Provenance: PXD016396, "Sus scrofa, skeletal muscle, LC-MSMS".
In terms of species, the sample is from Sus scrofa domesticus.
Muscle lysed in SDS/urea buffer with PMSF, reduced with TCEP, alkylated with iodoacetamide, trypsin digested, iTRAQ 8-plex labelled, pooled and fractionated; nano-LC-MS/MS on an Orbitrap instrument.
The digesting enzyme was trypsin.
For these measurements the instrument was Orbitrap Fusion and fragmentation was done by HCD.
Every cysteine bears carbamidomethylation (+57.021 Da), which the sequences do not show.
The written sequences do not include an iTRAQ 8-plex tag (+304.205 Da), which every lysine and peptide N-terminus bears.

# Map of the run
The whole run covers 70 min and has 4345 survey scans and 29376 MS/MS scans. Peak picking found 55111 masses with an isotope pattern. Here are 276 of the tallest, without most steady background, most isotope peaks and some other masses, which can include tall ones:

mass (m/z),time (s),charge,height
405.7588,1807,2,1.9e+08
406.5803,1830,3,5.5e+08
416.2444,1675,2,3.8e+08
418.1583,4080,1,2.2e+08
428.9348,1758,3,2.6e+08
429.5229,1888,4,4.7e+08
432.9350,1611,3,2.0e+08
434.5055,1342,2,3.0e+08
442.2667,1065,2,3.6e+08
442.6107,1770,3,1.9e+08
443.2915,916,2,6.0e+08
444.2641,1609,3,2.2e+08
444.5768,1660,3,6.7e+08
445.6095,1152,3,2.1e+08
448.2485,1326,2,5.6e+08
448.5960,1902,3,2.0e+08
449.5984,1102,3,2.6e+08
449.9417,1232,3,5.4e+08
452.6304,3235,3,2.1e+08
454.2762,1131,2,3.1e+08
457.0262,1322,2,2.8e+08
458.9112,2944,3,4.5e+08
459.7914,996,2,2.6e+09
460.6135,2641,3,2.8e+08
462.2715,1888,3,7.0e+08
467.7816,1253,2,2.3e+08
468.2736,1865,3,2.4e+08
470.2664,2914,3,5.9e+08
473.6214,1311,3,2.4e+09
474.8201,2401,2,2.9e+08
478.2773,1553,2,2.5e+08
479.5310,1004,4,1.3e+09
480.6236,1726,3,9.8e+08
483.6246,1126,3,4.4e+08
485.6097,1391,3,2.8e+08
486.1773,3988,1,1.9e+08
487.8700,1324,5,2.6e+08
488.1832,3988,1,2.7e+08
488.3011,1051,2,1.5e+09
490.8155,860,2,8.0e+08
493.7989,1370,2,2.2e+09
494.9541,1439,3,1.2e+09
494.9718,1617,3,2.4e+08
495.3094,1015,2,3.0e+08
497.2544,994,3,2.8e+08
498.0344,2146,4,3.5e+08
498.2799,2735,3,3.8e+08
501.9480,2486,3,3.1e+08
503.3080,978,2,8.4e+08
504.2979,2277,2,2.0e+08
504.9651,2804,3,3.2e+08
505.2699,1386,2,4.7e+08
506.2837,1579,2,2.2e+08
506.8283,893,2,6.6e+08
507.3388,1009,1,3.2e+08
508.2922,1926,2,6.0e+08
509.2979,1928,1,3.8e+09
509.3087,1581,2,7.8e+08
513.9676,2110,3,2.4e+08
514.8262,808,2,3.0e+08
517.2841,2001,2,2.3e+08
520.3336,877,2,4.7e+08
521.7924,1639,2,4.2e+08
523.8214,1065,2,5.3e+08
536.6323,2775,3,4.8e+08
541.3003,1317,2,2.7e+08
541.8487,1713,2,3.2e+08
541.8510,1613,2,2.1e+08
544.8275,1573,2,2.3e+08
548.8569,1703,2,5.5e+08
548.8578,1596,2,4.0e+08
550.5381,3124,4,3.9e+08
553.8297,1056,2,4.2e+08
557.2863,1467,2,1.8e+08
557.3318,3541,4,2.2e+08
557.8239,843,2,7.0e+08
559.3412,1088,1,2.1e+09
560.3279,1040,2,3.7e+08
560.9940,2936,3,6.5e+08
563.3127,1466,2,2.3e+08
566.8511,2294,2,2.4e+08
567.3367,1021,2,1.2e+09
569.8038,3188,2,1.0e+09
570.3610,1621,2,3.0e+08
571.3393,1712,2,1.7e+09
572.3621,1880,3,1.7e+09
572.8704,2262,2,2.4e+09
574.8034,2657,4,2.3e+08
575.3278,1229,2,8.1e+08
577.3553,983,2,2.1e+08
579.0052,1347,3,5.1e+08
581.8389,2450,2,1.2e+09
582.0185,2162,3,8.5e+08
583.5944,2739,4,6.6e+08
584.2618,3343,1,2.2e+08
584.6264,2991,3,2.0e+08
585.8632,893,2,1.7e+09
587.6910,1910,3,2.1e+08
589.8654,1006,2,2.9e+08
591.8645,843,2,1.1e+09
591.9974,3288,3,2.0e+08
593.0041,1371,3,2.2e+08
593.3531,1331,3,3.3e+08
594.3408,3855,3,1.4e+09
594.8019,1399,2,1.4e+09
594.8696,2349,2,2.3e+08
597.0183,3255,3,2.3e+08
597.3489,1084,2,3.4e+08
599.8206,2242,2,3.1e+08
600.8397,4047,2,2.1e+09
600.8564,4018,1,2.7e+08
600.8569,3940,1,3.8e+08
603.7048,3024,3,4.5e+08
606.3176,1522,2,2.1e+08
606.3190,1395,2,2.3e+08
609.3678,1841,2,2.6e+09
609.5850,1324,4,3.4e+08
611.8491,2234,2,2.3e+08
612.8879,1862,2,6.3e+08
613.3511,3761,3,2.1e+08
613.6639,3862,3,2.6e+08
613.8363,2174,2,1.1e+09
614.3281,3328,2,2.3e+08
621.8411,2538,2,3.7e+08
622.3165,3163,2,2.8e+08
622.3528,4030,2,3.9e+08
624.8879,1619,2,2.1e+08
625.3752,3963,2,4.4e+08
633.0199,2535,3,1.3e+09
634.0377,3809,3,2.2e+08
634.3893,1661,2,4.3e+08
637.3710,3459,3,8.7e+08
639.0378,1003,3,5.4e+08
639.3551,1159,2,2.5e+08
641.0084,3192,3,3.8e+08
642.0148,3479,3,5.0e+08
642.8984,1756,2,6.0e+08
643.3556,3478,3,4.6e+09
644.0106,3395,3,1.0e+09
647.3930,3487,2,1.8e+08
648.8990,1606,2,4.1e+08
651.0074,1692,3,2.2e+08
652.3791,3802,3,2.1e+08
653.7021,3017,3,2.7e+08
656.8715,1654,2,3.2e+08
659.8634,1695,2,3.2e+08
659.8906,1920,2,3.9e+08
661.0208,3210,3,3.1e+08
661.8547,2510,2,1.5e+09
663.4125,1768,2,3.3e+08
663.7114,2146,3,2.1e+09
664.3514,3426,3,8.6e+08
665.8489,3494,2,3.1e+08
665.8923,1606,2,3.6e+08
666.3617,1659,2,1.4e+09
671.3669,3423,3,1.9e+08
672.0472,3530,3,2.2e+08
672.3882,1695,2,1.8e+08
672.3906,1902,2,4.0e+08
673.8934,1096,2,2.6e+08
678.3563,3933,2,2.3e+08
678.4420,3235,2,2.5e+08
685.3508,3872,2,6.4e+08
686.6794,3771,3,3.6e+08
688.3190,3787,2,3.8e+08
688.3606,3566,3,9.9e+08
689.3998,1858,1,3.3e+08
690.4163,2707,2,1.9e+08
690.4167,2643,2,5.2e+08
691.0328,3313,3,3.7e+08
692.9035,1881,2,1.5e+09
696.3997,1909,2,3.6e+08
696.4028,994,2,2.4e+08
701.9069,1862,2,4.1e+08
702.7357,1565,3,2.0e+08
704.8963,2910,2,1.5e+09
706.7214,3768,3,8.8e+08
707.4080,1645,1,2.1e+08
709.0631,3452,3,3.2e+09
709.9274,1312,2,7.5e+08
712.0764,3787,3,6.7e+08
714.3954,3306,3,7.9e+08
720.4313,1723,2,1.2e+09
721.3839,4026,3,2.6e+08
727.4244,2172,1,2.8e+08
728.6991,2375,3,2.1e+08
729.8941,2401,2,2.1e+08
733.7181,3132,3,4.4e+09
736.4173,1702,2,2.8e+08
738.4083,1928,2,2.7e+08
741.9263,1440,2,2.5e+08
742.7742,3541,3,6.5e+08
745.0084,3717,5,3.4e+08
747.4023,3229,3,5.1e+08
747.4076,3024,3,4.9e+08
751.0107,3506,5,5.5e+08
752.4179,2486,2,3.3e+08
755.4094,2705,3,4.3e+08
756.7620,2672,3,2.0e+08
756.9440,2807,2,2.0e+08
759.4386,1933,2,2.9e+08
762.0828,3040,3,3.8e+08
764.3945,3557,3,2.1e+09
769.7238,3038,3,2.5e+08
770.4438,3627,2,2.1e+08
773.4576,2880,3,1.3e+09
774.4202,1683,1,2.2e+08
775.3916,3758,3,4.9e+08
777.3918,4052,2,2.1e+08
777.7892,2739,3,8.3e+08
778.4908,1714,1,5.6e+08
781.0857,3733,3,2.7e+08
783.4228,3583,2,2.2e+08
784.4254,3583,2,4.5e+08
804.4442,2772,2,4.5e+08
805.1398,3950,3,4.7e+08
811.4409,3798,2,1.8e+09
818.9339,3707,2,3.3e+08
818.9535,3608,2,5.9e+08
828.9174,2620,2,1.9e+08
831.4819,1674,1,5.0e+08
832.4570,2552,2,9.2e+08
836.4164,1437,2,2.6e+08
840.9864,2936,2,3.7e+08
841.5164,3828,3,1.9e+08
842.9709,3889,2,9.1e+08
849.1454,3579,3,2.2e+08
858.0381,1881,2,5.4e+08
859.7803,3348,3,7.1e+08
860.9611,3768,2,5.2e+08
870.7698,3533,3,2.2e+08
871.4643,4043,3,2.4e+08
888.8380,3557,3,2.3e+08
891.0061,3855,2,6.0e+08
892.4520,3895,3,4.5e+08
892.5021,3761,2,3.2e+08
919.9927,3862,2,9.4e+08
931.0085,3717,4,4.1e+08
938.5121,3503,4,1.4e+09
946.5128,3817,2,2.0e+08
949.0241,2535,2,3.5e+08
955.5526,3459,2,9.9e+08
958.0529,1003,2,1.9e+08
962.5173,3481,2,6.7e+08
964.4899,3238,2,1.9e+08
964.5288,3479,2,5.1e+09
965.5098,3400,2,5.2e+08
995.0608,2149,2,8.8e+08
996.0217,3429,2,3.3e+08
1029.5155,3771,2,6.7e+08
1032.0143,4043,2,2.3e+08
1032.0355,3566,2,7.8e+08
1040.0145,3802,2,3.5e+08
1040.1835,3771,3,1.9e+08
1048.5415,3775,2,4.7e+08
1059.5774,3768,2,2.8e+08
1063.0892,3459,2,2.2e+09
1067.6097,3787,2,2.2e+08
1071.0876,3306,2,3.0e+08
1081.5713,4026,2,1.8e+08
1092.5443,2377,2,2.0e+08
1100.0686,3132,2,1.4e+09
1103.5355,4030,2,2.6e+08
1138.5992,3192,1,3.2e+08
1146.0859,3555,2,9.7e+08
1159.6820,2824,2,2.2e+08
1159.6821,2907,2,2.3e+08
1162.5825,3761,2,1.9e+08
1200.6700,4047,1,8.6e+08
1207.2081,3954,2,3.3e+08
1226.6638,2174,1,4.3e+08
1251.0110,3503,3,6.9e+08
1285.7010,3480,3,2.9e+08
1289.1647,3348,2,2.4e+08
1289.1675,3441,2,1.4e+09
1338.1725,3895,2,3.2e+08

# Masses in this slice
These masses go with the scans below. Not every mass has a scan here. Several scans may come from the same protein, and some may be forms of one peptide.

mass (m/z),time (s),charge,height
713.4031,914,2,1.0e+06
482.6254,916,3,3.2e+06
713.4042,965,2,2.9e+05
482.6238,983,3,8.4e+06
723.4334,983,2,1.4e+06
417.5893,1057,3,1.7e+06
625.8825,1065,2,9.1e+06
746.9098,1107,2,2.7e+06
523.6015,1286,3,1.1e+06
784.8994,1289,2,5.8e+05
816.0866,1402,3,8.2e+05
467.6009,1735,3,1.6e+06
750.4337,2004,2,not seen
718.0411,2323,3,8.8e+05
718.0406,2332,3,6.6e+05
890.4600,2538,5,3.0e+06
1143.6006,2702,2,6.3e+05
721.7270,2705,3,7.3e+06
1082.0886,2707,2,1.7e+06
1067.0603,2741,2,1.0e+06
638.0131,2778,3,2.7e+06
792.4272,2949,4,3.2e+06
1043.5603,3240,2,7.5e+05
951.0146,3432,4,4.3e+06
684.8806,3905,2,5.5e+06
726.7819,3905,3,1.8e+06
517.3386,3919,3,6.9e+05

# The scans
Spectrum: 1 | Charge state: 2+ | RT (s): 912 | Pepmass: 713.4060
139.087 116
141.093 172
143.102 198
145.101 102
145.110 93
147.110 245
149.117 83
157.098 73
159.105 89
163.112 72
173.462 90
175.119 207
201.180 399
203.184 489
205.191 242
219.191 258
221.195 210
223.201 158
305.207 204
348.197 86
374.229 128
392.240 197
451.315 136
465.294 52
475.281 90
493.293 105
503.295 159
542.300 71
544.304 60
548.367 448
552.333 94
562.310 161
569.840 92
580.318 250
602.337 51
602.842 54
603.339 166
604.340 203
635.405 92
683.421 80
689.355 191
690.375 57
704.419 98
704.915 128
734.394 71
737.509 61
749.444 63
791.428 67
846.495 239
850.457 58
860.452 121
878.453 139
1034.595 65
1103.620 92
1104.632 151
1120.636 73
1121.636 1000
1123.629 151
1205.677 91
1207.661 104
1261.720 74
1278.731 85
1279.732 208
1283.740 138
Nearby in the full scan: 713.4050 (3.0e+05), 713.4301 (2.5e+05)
Proposed peptide: STSPGGSPK
Confidence: near certain
Annotated peaks:
b1	392.240
y1	451.315
a2	465.294
b2-H2O	475.281
b2	493.293
y2	548.367
a3	552.333
b3-H2O	562.310
b3	580.318
y3	635.405
prec-H2O 2+	704.419
prec-H2O 2+ isotope	704.915
b5	734.394
y5	749.444
b6	791.428
y6	846.495
a7	850.457
b7-H2O	860.452
b7	878.453
y8	1034.595

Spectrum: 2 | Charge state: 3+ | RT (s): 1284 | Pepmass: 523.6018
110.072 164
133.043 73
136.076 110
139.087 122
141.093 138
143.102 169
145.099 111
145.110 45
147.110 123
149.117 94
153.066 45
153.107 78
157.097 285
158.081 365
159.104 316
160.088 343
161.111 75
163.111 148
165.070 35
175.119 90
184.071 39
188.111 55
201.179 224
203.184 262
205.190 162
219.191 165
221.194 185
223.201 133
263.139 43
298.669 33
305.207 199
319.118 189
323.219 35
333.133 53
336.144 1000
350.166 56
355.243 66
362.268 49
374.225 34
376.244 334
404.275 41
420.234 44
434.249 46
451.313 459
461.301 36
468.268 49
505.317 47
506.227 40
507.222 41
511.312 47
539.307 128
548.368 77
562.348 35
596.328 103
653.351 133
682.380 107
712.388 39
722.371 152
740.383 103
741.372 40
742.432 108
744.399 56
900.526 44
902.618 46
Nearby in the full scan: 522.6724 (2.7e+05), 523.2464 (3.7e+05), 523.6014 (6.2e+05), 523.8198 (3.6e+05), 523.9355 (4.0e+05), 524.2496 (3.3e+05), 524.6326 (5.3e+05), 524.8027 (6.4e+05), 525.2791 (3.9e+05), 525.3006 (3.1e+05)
Proposed peptide: AYGGSM[Oxidation]CAK
Confidence: near certain
Annotated peaks:
C(cam) immonium	133.043
Y immonium	136.076
intact tag	305.207
b1	376.244
y1	451.313
a2	511.312
b2	539.307
b3	596.328
b4	653.351
y3	682.380
a5	712.388
b5-H2O	722.371
b5	740.383

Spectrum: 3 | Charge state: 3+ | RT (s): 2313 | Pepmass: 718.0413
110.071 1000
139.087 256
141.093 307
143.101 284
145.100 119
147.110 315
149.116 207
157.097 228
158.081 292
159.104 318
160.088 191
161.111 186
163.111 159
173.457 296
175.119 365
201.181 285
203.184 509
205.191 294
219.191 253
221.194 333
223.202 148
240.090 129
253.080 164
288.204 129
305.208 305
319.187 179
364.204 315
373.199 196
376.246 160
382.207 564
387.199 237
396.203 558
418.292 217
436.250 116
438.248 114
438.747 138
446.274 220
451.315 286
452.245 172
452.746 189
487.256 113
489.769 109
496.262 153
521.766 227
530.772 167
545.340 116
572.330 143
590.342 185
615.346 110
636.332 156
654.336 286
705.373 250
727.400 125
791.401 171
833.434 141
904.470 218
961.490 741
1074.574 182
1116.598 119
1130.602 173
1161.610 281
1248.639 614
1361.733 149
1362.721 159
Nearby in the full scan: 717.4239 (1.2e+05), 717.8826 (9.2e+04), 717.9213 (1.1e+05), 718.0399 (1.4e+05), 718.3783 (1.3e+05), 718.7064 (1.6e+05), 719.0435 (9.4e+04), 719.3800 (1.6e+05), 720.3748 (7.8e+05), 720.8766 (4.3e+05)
Proposed peptide: M[Oxidation]TTHLSSLGAQCVIASR
Confidence: near certain
Annotated peaks:
H immonium	110.071
y1	175.119
b4-H2O 2+	387.199
b4 2+	396.203
y4	446.274
b1	452.245
b5 2+	452.746
b6-H2O 2+	487.256
b6 2+	496.262
b7-H2O 2+	530.772
y5	545.340
b3-CH4SO	590.342
b3-H2O	636.332
b3	654.336
y6	705.373
b4-CH4SO	727.400
b4	791.401
y7	833.434
b5	904.470
y9	961.490
y10	1074.574
y11	1161.610
b9	1248.639
y13	1361.733

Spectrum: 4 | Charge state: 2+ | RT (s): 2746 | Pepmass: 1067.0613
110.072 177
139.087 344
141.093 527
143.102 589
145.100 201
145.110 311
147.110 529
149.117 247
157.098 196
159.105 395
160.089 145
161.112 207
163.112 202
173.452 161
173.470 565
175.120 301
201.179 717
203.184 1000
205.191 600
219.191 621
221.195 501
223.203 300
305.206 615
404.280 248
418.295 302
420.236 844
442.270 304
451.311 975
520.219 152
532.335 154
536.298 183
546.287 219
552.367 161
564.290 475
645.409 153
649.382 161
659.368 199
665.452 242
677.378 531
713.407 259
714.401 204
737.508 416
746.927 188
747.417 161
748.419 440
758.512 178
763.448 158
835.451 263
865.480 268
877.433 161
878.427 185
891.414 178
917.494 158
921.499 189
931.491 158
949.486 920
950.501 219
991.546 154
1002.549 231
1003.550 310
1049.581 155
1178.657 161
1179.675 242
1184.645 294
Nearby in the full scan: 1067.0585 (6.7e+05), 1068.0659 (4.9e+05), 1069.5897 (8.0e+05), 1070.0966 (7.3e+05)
Proposed peptide: DGSLASNPYSGDLTK
Confidence: near certain
Annotated peaks:
b1	420.236
y1	451.311
a3	536.298
b3-H2O	546.287
y2	552.367
b3	564.290
a4	649.382
b4-H2O	659.368
y3	665.452
b4	677.378
b5	748.419
y4-NH3	763.448
b6	835.451
a7	921.499
b7-H2O	931.491
b7	949.486
y8	1184.645

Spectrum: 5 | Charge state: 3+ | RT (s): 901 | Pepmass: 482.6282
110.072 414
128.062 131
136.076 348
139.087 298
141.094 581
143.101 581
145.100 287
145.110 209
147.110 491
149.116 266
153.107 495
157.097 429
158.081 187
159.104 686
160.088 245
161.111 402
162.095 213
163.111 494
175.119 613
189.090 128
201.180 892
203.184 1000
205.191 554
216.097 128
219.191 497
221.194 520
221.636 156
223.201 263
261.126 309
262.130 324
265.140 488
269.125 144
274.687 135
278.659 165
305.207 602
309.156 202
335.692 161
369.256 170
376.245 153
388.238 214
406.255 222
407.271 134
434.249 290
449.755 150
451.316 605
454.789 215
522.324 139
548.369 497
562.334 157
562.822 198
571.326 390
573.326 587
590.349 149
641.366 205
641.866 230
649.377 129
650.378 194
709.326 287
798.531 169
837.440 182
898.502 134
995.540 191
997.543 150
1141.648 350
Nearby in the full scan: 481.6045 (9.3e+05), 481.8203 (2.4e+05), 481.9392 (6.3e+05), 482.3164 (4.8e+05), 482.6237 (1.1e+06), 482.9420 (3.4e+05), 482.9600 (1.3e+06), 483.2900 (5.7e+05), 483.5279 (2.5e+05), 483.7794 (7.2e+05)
Proposed peptide: ERPPNPK
Confidence: very likely
Annotated peaks:
y2 2+	274.687
b3-NH3 2+	335.692
a1	406.255
b1	434.249
b5 2+	449.755
y1	451.316
y2	548.369
b2-NH3	573.326
b2	590.349
b5	898.502
b6	995.540

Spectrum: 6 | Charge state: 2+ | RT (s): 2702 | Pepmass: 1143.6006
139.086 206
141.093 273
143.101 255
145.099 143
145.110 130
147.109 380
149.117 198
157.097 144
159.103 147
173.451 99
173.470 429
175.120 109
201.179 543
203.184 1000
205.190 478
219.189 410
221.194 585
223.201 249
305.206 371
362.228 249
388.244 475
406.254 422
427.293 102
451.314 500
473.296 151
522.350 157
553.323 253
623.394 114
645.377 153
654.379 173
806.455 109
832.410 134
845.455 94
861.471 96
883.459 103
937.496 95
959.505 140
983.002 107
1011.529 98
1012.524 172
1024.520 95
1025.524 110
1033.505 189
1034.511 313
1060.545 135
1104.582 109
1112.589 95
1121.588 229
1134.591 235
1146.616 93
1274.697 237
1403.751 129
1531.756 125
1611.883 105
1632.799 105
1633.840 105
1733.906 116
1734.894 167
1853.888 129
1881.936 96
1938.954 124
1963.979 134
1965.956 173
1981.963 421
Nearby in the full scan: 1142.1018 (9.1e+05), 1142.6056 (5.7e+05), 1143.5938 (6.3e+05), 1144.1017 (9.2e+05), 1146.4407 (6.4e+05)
Proposed peptide: TFTTQETITNAETAK with a sodium ion in place of a proton (+21.982 Da) (unlocalised)
Confidence: very likely
Annotated peaks:
b1	406.254
y1	451.314
y2	522.350
b2	553.323
y3	623.394
b3	654.379
y5	845.455
b5	883.459
y6	959.505
b6	1012.524
y7	1060.545
prec-H2O 2+	1134.591
y9	1274.697
y10	1403.751
y11	1531.756
y12	1632.799
y13	1733.906

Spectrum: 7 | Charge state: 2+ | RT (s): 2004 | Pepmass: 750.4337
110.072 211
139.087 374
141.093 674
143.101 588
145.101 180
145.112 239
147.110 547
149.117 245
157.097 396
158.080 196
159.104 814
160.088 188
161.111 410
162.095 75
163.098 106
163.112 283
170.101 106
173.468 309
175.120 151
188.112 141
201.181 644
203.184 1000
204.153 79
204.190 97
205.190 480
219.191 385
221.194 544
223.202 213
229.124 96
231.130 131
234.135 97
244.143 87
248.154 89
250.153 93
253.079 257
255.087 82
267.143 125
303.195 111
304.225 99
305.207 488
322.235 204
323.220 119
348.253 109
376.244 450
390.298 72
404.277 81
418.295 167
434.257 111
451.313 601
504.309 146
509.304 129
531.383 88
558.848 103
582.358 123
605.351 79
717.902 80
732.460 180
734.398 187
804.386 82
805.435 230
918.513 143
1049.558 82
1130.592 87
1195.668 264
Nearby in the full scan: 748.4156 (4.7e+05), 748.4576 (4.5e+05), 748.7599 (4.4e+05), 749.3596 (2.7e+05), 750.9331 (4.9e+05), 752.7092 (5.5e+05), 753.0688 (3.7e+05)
Proposed peptide: AQTEALMK
Confidence: very likely
Annotated peaks:
a1	348.253
b1	376.244
y1	451.313
b2	504.309
y2	582.358
b3	605.351
b4	734.398
b5	805.435
b6	918.513
b7	1049.558

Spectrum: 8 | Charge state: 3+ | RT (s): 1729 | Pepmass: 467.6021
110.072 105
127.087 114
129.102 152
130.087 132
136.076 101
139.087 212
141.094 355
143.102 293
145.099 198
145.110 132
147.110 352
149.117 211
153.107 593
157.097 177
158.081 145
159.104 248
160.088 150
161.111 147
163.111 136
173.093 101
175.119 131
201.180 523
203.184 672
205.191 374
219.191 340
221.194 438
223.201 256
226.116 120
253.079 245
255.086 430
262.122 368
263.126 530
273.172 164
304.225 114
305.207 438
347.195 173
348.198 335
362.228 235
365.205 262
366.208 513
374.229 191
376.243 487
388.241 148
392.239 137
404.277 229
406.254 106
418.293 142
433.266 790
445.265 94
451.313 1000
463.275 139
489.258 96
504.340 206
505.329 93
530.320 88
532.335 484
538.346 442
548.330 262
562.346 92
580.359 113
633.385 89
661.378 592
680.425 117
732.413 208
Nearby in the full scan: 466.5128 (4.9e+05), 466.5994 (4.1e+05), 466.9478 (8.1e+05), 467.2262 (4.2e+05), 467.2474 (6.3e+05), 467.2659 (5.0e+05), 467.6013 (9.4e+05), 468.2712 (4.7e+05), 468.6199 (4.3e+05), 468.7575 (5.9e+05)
Proposed peptide: AGVEAMSK
Confidence: near certain
Annotated peaks:
intact tag	305.207
b1	376.243
b2	433.266
y1	451.313
a3	504.340
b3	532.335
y2	538.346
a4	633.385
b4	661.378
b5	732.413

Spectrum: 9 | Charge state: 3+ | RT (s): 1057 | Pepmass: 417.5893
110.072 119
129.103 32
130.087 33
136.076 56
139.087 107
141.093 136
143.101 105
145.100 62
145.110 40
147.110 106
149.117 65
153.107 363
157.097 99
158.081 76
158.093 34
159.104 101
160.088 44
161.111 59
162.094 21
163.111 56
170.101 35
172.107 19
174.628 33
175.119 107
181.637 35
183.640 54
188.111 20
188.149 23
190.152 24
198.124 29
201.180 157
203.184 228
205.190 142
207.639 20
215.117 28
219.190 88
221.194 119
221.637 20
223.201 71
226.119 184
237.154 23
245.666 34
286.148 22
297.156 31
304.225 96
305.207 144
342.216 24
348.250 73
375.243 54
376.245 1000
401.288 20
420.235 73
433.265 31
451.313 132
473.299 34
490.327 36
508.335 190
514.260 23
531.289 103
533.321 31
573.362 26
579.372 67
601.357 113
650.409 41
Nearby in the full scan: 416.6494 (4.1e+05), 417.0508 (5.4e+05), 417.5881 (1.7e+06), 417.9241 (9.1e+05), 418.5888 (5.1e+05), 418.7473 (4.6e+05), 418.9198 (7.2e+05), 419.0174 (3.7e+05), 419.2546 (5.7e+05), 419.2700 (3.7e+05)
Proposed peptide: APQAAGK
Confidence: near certain
Annotated peaks:
internal PQA	297.156
a1	348.250
b1	376.245
y1	451.313
b2	473.299
y2-H2O	490.327
y2	508.335
a3	573.362
y3	579.372
b3	601.357
y4	650.409

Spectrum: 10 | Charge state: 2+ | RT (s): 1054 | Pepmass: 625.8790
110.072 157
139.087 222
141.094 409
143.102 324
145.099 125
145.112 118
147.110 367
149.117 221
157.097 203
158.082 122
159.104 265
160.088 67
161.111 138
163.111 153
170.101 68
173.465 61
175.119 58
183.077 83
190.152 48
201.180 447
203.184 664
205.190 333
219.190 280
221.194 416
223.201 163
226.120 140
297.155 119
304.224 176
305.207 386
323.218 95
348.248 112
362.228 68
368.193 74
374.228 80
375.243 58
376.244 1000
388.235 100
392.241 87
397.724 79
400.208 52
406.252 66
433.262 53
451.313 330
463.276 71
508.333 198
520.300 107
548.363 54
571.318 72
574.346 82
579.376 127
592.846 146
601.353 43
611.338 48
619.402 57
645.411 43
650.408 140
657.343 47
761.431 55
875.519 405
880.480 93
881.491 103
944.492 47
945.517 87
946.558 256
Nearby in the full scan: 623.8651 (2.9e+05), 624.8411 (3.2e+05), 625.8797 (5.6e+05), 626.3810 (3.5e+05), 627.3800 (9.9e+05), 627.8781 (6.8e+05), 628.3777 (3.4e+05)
The same neutral mass as scan 9, at another charge and at about the same time. Shared peaks include scan 9's b1, b3, y1, y2, y3 and y4.
Proposed peptide: APQAAGK
Confidence: very likely
Annotated peaks:
intact tag	305.207
a1	348.248
b1	376.244
y1	451.313
y2	508.333
y3	579.376
b3	601.353
y4	650.408
y5-NH3	761.431
y6	875.519

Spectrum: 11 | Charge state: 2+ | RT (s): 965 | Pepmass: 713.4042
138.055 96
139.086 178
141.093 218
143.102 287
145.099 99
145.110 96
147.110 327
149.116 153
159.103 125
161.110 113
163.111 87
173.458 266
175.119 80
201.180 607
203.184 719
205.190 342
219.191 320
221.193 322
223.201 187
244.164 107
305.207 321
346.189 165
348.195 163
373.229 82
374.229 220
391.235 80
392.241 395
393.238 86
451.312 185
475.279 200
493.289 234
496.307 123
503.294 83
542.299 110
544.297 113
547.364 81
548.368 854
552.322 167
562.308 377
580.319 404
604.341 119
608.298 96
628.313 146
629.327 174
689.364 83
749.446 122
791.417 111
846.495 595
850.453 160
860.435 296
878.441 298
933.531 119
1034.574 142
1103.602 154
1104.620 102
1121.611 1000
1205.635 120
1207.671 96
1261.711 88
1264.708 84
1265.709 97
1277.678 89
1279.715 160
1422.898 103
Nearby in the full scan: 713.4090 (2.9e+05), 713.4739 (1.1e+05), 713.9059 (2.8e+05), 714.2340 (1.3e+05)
The same precursor as scan 1. Shared peaks include scan 1's b3, b6, b7, y1, y2, y5, y6 and y8.
Proposed peptide: STSPGGSPK
Confidence: near certain
Annotated peaks:
b1	392.241
y1	451.312
b2-H2O	475.279
b2	493.289
y2	548.368
a3	552.322
b3-H2O	562.308
b3	580.319
y5	749.446
b6	791.417
y6	846.495
a7	850.453
b7-H2O	860.435
b7	878.441
y7	933.531
y8	1034.574

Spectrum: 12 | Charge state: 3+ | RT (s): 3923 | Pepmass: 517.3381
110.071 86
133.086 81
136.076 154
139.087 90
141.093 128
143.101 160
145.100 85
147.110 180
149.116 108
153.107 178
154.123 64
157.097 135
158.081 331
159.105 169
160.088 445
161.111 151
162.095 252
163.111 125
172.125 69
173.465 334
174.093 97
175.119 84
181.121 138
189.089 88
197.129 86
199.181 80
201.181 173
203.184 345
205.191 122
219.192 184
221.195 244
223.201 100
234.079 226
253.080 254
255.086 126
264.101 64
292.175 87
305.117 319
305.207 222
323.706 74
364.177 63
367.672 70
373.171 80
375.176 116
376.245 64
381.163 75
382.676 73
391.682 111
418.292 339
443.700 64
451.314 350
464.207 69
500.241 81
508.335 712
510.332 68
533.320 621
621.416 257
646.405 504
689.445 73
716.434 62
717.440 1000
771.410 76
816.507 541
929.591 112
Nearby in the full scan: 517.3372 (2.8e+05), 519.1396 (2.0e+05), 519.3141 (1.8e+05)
Proposed peptide: IDLAVLLGK
Confidence: near certain
Annotated peaks:
b1	418.292
y1	451.314
y2	508.335
b2	533.320
y3	621.416
b3	646.405
a4	689.445
b4	717.440
b5	816.507
b6	929.591

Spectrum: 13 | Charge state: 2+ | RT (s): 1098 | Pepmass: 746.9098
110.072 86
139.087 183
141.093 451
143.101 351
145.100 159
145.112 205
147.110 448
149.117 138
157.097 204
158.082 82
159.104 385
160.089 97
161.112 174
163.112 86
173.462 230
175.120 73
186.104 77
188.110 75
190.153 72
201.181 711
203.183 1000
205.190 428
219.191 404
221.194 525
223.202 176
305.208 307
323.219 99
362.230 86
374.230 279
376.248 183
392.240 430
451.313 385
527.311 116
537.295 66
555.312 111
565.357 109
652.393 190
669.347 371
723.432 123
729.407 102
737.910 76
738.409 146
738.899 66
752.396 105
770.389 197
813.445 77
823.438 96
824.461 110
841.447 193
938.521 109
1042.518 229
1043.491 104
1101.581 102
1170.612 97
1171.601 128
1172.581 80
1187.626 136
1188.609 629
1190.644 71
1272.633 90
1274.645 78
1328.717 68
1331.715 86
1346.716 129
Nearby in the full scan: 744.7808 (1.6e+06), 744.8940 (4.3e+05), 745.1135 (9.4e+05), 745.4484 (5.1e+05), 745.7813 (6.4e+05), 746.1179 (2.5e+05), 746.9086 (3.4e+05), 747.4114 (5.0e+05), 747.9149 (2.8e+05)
Proposed peptide: SYNTASNK
Confidence: near certain
Annotated peaks:
b1	392.240
y1	451.313
a2	527.311
b2-H2O	537.295
b2	555.312
y2	565.357
y3	652.393
b3	669.347
y4	723.432
prec-H2O 2+	737.910
prec-NH3 2+	738.409
b4-H2O	752.396
b4	770.389
a5	813.445
b5-H2O	823.438
b5	841.447
y6	938.521
b7	1042.518
y7	1101.581

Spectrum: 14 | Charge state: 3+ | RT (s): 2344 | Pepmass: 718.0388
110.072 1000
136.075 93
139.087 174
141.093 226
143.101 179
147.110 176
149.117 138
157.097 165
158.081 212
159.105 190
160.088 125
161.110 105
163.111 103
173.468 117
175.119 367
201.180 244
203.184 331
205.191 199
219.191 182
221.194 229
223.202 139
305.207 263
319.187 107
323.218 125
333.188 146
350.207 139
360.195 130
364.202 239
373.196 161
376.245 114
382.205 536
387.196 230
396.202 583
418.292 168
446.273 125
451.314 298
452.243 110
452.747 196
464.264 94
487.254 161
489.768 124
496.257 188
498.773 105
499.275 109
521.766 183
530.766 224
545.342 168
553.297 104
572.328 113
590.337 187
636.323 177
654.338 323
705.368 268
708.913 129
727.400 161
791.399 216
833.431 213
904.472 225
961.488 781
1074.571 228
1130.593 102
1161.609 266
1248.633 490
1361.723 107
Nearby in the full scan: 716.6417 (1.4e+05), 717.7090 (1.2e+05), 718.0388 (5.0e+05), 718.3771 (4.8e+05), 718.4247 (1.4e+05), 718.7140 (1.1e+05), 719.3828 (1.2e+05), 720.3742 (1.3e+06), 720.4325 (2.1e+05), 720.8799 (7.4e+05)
Same precursor as scan 3. Shared peaks include scan 3's y4, y5, y6, y7, y9, y10, y11 and y13.
Proposed peptide: M[Oxidation]TTHLSSLGAQCVIASR
Confidence: near certain
Annotated peaks:
H immonium	110.072
y1	175.119
y3	333.188
b4-H2O 2+	387.196
b4 2+	396.202
y4	446.273
b1	452.243
b5 2+	452.747
b6-H2O 2+	487.254
b6 2+	496.257
b7-H2O 2+	530.766
y5	545.342
b2	553.297
b3-H2O	636.323
b3	654.338
y6	705.368
b4-CH4SO	727.400
b4	791.399
y7	833.431
b5	904.472
y9	961.488
y10	1074.571
y11	1161.609
b9	1248.633
y13	1361.723

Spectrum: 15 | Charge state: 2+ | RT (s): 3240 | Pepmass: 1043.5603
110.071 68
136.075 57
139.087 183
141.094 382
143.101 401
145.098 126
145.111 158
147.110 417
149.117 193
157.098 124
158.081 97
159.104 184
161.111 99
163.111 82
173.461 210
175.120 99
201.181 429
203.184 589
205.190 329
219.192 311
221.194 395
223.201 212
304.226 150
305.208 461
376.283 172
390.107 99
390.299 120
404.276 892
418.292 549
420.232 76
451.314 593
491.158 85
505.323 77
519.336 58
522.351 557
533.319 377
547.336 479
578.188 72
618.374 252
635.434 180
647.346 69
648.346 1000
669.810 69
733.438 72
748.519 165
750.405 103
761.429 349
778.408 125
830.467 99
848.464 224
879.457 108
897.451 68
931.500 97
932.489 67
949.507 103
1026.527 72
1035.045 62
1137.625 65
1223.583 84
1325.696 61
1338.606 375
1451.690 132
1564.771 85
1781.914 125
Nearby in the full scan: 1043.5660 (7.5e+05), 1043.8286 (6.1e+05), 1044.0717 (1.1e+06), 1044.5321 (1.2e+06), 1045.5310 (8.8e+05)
Proposed peptide: VEDLSTCNDLIAK
Confidence: near certain
Annotated peaks:
intact tag	305.208
a1	376.283
internal CND	390.107
b1	404.276
y1	451.314
a2	505.323
y2	522.351
b2	533.319
y3	635.434
b3	648.346
a4	733.438
y4	748.519
b4	761.429
b5	848.464
b6-H2O	931.500
b6	949.507
prec-NH3 2+	1035.045
y7	1137.625
b8	1223.583
y9	1325.696
b9	1338.606
b10	1451.690
b11	1564.771

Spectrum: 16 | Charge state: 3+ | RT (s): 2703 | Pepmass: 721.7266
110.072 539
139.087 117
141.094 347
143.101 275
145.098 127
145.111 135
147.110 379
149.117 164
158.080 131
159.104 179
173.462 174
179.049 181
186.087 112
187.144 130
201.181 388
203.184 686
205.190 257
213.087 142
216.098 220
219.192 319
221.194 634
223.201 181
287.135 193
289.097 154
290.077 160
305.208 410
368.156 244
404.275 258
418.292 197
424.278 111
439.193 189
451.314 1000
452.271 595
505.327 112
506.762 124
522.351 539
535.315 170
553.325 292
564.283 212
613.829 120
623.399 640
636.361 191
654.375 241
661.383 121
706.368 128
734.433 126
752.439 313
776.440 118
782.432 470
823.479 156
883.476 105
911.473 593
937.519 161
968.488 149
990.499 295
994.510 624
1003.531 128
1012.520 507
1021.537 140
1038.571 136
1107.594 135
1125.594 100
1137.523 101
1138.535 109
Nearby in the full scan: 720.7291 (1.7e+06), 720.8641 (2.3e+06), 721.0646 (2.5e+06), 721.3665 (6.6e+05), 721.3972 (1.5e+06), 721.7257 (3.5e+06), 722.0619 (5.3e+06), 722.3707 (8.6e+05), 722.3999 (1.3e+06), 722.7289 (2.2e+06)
Relative to scan 6, the neutral mass is about 123.03 Da lighter. The peaks in common include that scan's y1, y2 and y3. Shifted by that mass: that scan's y7 to 937.519 (y6 here).
Proposed peptide: FTTQETITNAETAK
Confidence: near certain
Annotated peaks:
internal NA	186.087
internal TN	216.098
internal TNA	287.135
a1	424.278
y1	451.314
y2-NH3	505.327
y2	522.351
b2-H2O	535.315
b2	553.325
y3	623.399
b3-H2O	636.361
b3	654.375
y4-H2O	734.433
y4	752.439
b4	782.432
y5	823.479
a5	883.476
b5	911.473
y6	937.519
b6-H2O	994.510
b6	1012.520
y7-NH3	1021.537
y7	1038.571
b7-H2O	1107.594
b7	1125.594

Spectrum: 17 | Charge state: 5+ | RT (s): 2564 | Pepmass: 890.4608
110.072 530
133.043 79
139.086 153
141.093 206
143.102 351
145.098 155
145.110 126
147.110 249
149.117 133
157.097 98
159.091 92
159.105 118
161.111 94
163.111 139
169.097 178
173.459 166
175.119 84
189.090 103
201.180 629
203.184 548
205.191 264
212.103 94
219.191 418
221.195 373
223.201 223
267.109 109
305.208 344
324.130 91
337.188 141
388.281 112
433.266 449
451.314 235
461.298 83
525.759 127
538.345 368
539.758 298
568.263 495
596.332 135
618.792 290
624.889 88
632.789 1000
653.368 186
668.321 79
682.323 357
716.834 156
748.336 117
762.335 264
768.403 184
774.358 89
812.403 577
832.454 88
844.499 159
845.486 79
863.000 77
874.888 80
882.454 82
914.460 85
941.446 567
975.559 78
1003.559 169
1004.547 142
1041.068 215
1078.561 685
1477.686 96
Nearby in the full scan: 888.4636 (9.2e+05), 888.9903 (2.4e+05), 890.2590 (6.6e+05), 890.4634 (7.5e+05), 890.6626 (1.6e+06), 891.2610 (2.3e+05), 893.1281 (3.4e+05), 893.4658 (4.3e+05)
Proposed peptide: unidentified

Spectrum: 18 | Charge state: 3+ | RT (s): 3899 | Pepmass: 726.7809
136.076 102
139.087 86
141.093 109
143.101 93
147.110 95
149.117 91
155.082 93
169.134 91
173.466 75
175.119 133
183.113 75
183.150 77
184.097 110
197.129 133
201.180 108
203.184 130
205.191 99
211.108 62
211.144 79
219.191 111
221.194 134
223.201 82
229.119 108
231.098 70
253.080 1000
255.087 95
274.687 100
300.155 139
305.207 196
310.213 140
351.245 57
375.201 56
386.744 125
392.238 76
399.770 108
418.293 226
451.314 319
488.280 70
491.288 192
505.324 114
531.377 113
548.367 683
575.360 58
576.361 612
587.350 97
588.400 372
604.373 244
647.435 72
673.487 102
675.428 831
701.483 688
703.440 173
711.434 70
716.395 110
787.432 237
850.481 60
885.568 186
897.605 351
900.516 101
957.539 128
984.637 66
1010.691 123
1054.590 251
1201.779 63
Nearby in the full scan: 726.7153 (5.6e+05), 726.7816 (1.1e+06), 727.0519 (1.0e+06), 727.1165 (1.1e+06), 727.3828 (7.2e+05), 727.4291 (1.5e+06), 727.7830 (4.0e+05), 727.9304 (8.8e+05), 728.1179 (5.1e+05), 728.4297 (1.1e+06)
Proposed peptide: ILGIPVIVTEQYPK
Confidence: near certain
Annotated peaks:
Y immonium	136.076
y2 2+	274.687
internal IPV	310.213
b1	418.293
y1	451.314
b2	531.377
y2	548.367
b3	588.400
a4	673.487
b4	701.483
y3	711.434
b6	897.605
b7	1010.691
Looks chimeric with: WLVM[Oxidation]CNPGLAEVIAER (3+, m/z 726.72): y1 175.119, y4 488.280, y5 587.350, b2 604.373, b3 703.440, y8 900.516

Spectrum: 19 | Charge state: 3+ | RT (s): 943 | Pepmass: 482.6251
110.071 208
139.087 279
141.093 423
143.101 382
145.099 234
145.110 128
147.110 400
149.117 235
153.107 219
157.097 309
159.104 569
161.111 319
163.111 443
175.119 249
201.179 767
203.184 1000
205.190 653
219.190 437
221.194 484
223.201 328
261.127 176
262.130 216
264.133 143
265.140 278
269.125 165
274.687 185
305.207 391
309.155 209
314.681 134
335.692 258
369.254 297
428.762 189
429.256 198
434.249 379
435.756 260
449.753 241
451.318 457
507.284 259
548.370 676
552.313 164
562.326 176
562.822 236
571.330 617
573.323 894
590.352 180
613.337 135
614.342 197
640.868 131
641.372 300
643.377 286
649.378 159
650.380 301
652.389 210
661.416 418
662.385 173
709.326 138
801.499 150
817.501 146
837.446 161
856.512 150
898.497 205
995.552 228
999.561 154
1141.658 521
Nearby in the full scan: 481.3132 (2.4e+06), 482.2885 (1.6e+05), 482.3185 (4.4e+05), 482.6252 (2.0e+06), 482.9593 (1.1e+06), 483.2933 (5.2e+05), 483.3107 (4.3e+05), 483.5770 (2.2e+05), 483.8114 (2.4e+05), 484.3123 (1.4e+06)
The same precursor as scan 5. The peaks in common include scan 5's b1, b2, b5, b5 2+, b6, y1, y2 and y2 2+.
Proposed peptide: ERPPNPK
Confidence: very likely
Annotated peaks:
y2 2+	274.687
internal PPN	309.155
b3-NH3 2+	335.692
y5 2+	428.762
b1	434.249
b5 2+	449.753
y1	451.318
y2	548.370
b2-NH3	573.323
b2	590.352
y5	856.512
b5	898.497
b6	995.552

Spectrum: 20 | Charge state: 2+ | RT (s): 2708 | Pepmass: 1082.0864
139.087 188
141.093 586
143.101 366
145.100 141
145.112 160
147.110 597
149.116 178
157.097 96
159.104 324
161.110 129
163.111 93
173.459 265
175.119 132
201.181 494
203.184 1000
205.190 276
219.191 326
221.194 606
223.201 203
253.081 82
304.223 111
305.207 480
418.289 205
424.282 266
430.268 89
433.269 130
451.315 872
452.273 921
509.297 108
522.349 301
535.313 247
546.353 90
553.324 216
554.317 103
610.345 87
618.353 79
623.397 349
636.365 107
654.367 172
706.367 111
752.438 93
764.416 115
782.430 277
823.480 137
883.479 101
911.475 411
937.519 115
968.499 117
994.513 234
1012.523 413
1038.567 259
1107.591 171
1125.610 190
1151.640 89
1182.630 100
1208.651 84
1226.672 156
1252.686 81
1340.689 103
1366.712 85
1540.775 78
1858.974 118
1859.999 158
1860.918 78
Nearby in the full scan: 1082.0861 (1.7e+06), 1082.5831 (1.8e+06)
The same neutral mass as scan 16, in a different charge state and at about the same time. The peaks in common include that scan's b7, y1, y2, y3, y4, y5, y6 and y7.
Proposed peptide: FTTQETITNAETAK
Confidence: near certain
Annotated peaks:
a1	424.282
y1	451.315
b1	452.273
y2	522.349
b2-H2O	535.313
b2	553.324
y9-NH3 2+	618.353
y3	623.397
b3-H2O	636.365
b3	654.367
y4	752.438
b4-H2O	764.416
b4	782.430
y5	823.480
a5	883.479
b5	911.475
y6	937.519
b6-H2O	994.513
b6	1012.523
y7	1038.567
b7-H2O	1107.591
b7	1125.610
y8	1151.640
b8-H2O	1208.651
b8	1226.672
y9	1252.686
b9	1340.689
b11	1540.775

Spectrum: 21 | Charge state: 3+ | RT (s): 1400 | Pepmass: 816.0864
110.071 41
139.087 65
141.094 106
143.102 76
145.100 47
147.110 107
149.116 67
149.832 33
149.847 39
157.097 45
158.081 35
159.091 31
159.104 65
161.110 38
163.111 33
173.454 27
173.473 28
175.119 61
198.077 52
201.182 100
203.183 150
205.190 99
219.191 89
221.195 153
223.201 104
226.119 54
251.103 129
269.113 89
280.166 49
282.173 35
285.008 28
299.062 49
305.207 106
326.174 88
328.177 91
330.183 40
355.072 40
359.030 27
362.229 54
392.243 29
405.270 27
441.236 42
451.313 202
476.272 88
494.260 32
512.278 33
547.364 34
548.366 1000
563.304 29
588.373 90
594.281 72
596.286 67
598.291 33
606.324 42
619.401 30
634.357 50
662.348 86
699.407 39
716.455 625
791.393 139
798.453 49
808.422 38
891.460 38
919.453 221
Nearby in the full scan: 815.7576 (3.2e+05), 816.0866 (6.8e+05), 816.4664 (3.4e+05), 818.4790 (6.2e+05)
Proposed peptide: GNWEQPQNQNQTQHK as its M+1 isotope
Confidence: very likely
Annotated peaks:
H immonium	110.071
W immonium	159.091
intact tag	305.207
b1	362.229
y1	451.313
b2	476.272
y2	588.373
a3	634.357
b3	662.348
y3-NH3	699.407
b4	791.393
b5	919.453

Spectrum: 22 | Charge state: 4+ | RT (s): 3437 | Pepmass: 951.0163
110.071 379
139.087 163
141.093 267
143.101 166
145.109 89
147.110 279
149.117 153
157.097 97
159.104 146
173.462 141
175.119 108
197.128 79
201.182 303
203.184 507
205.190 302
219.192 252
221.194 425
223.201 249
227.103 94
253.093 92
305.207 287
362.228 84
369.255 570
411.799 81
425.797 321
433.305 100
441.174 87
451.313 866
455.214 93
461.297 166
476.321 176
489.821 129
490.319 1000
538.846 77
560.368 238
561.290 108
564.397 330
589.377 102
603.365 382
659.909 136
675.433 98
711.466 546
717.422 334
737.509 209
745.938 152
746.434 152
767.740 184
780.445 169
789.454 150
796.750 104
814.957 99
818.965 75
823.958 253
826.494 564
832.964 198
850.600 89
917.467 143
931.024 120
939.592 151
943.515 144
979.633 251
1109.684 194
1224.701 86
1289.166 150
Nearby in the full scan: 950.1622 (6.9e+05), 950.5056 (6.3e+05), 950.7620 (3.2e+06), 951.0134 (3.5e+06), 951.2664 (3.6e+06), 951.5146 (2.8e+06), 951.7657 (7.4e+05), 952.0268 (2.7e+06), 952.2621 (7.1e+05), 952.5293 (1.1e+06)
Proposed peptide: KIEPELDGSSPVTSHDSSTNGLIN[Deamidated]FIK as its M+2 isotope
Confidence: very likely
Annotated peaks:
H immonium	110.071
internal PV	197.128
internal EP	227.103
internal HD	253.093
b1 2+	369.255
b2 2+	425.797
y1-H2O	433.305
y1	451.313
internal PELD	455.214
b3 2+	490.319
b4 2+	538.846
y2	564.397
b5 2+	603.365
b6 2+	659.909
y3	711.466
b7 2+	717.422
b1	737.509
b8 2+	745.938
b8 2+ isotope	746.434
b16 3+	767.740
b9-H2O 2+	780.445
b9 2+	789.454
b17 3+	796.750
b10-H2O 2+	823.958
y4	826.494
b10 2+	832.964
b2	850.600
b12 2+	931.024
b3	979.633
y7	1109.684

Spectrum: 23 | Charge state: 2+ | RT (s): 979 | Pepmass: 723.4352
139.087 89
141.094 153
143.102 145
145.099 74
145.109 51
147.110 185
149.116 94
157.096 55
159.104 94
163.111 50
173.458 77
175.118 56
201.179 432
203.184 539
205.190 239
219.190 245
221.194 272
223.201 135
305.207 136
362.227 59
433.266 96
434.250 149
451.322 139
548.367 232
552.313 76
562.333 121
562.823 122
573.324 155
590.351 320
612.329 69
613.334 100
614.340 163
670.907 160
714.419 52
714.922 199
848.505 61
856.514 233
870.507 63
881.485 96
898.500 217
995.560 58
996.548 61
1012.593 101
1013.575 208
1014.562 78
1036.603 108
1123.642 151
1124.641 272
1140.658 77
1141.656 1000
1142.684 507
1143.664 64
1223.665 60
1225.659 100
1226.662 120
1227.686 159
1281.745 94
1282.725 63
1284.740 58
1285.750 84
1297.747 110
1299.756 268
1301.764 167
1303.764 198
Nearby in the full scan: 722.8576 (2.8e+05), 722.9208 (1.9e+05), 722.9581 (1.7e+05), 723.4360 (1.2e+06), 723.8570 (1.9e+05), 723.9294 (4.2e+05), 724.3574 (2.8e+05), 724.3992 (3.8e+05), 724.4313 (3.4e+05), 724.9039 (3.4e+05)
Same neutral mass as scan 19, in a different charge state. Recurring here: scan 19's b1, b2, b5, b6, y1, y2 and y5.
Proposed peptide: ERPPNPK
Confidence: likely
Annotated peaks:
b1	434.250
y1	451.322
y2	548.367
b2-NH3	573.324
b2	590.351
prec-H2O 2+	714.419
prec-NH3 2+	714.922
y5	856.514
a5	870.507
b5-NH3	881.485
b5	898.500
b6	995.560

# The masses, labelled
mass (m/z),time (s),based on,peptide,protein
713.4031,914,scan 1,STSPGGSPK,"NADH dehydrogenase [ubiquinone] flavoprotein 3, mitochondrial (A0A8D0V4N7)"
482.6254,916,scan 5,ERPPNPK,"NADH dehydrogenase [ubiquinone] flavoprotein 3, mitochondrial (A0A8D0V4N7)"
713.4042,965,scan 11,STSPGGSPK,"NADH dehydrogenase [ubiquinone] flavoprotein 3, mitochondrial (A0A8D0V4N7)"
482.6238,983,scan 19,ERPPNPK,"NADH dehydrogenase [ubiquinone] flavoprotein 3, mitochondrial (A0A8D0V4N7)"
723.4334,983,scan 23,ERPPNPK (uncertain),"NADH dehydrogenase [ubiquinone] flavoprotein 3, mitochondrial (A0A8D0V4N7), if the peptide is right"
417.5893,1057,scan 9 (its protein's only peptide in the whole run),APQAAGK,OLA1 (rests on one peptide)
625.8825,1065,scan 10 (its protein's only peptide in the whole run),APQAAGK,OLA1 (rests on one peptide)
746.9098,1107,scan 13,SYNTASNK,RPL34
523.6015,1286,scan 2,AYGGSM[Oxidation]CAK,RPL34
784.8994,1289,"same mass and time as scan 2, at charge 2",AYGGSM[Oxidation]CAK,RPL34
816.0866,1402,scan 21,GNWEQPQNQNQTQHK as its M+1 isotope,UBAP2L
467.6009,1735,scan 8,AGVEAMSK,DECR1
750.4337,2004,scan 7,AQTEALMK,GPI
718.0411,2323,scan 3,M[Oxidation]TTHLSSLGAQCVIASR,DECR1
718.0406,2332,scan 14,M[Oxidation]TTHLSSLGAQCVIASR,DECR1
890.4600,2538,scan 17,unknown,-
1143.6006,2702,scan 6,"TFTTQETITNAETAK plus a sodium ion in place of a proton (+21.982 Da), site not determined",GPI
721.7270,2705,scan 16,FTTQETITNAETAK,GPI
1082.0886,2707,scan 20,FTTQETITNAETAK,GPI
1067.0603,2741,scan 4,DGSLASNPYSGDLTK,UBAP2L
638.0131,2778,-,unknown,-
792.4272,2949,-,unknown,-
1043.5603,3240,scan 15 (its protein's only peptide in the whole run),VEDLSTCNDLIAK,OSBP (rests on one peptide)
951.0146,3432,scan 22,KIEPELDGSSPVTSHDSSTNGLIN[Deamidated]FIK as its M+2 isotope,GPI
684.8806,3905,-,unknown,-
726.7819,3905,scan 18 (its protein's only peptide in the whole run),ILGIPVIVTEQYPK,ISOC1 (rests on one peptide)
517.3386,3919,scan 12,IDLAVLLGK,UBAP2L

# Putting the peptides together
- Scans 1, 5, 11 and 19: 2 peptides of NADH dehydrogenase [ubiquinone] flavoprotein 3, mitochondrial (A0A8D0V4N7). These scans cover residues 44-50 and 183-191 of its 566 residues. Scan 23 may belong here too.
- Scans 2 and 13: 2 peptides of Large ribosomal subunit protein eL34 (RPL34, Q29223). These scans cover residues 12-19 and 77-85 of its 117 residues.
- Scans 3, 8 and 14: 2 peptides of 2,4-dienoyl-CoA reductase [(3E)-enoyl-CoA-producing], mitochondrial (DECR1, A0A4X1UDE2). These scans cover residues 99-115 and 239-246 of its 359 residues.
- Scans 4, 12 and 21: 3 peptides of Ubiquitin associated protein 2-like (UBAP2L, A0A0B8RVE3). These scans cover residues 12-26, 282-290 and 850-864 of its 1087 residues.
- Scans 6, 7, 16, 20 and 22: 4 peptides of Glucose-6-phosphate isomerase (GPI, P08059). These scans cover residues 212-226, 431-438 and 524-550 of its 558 residues.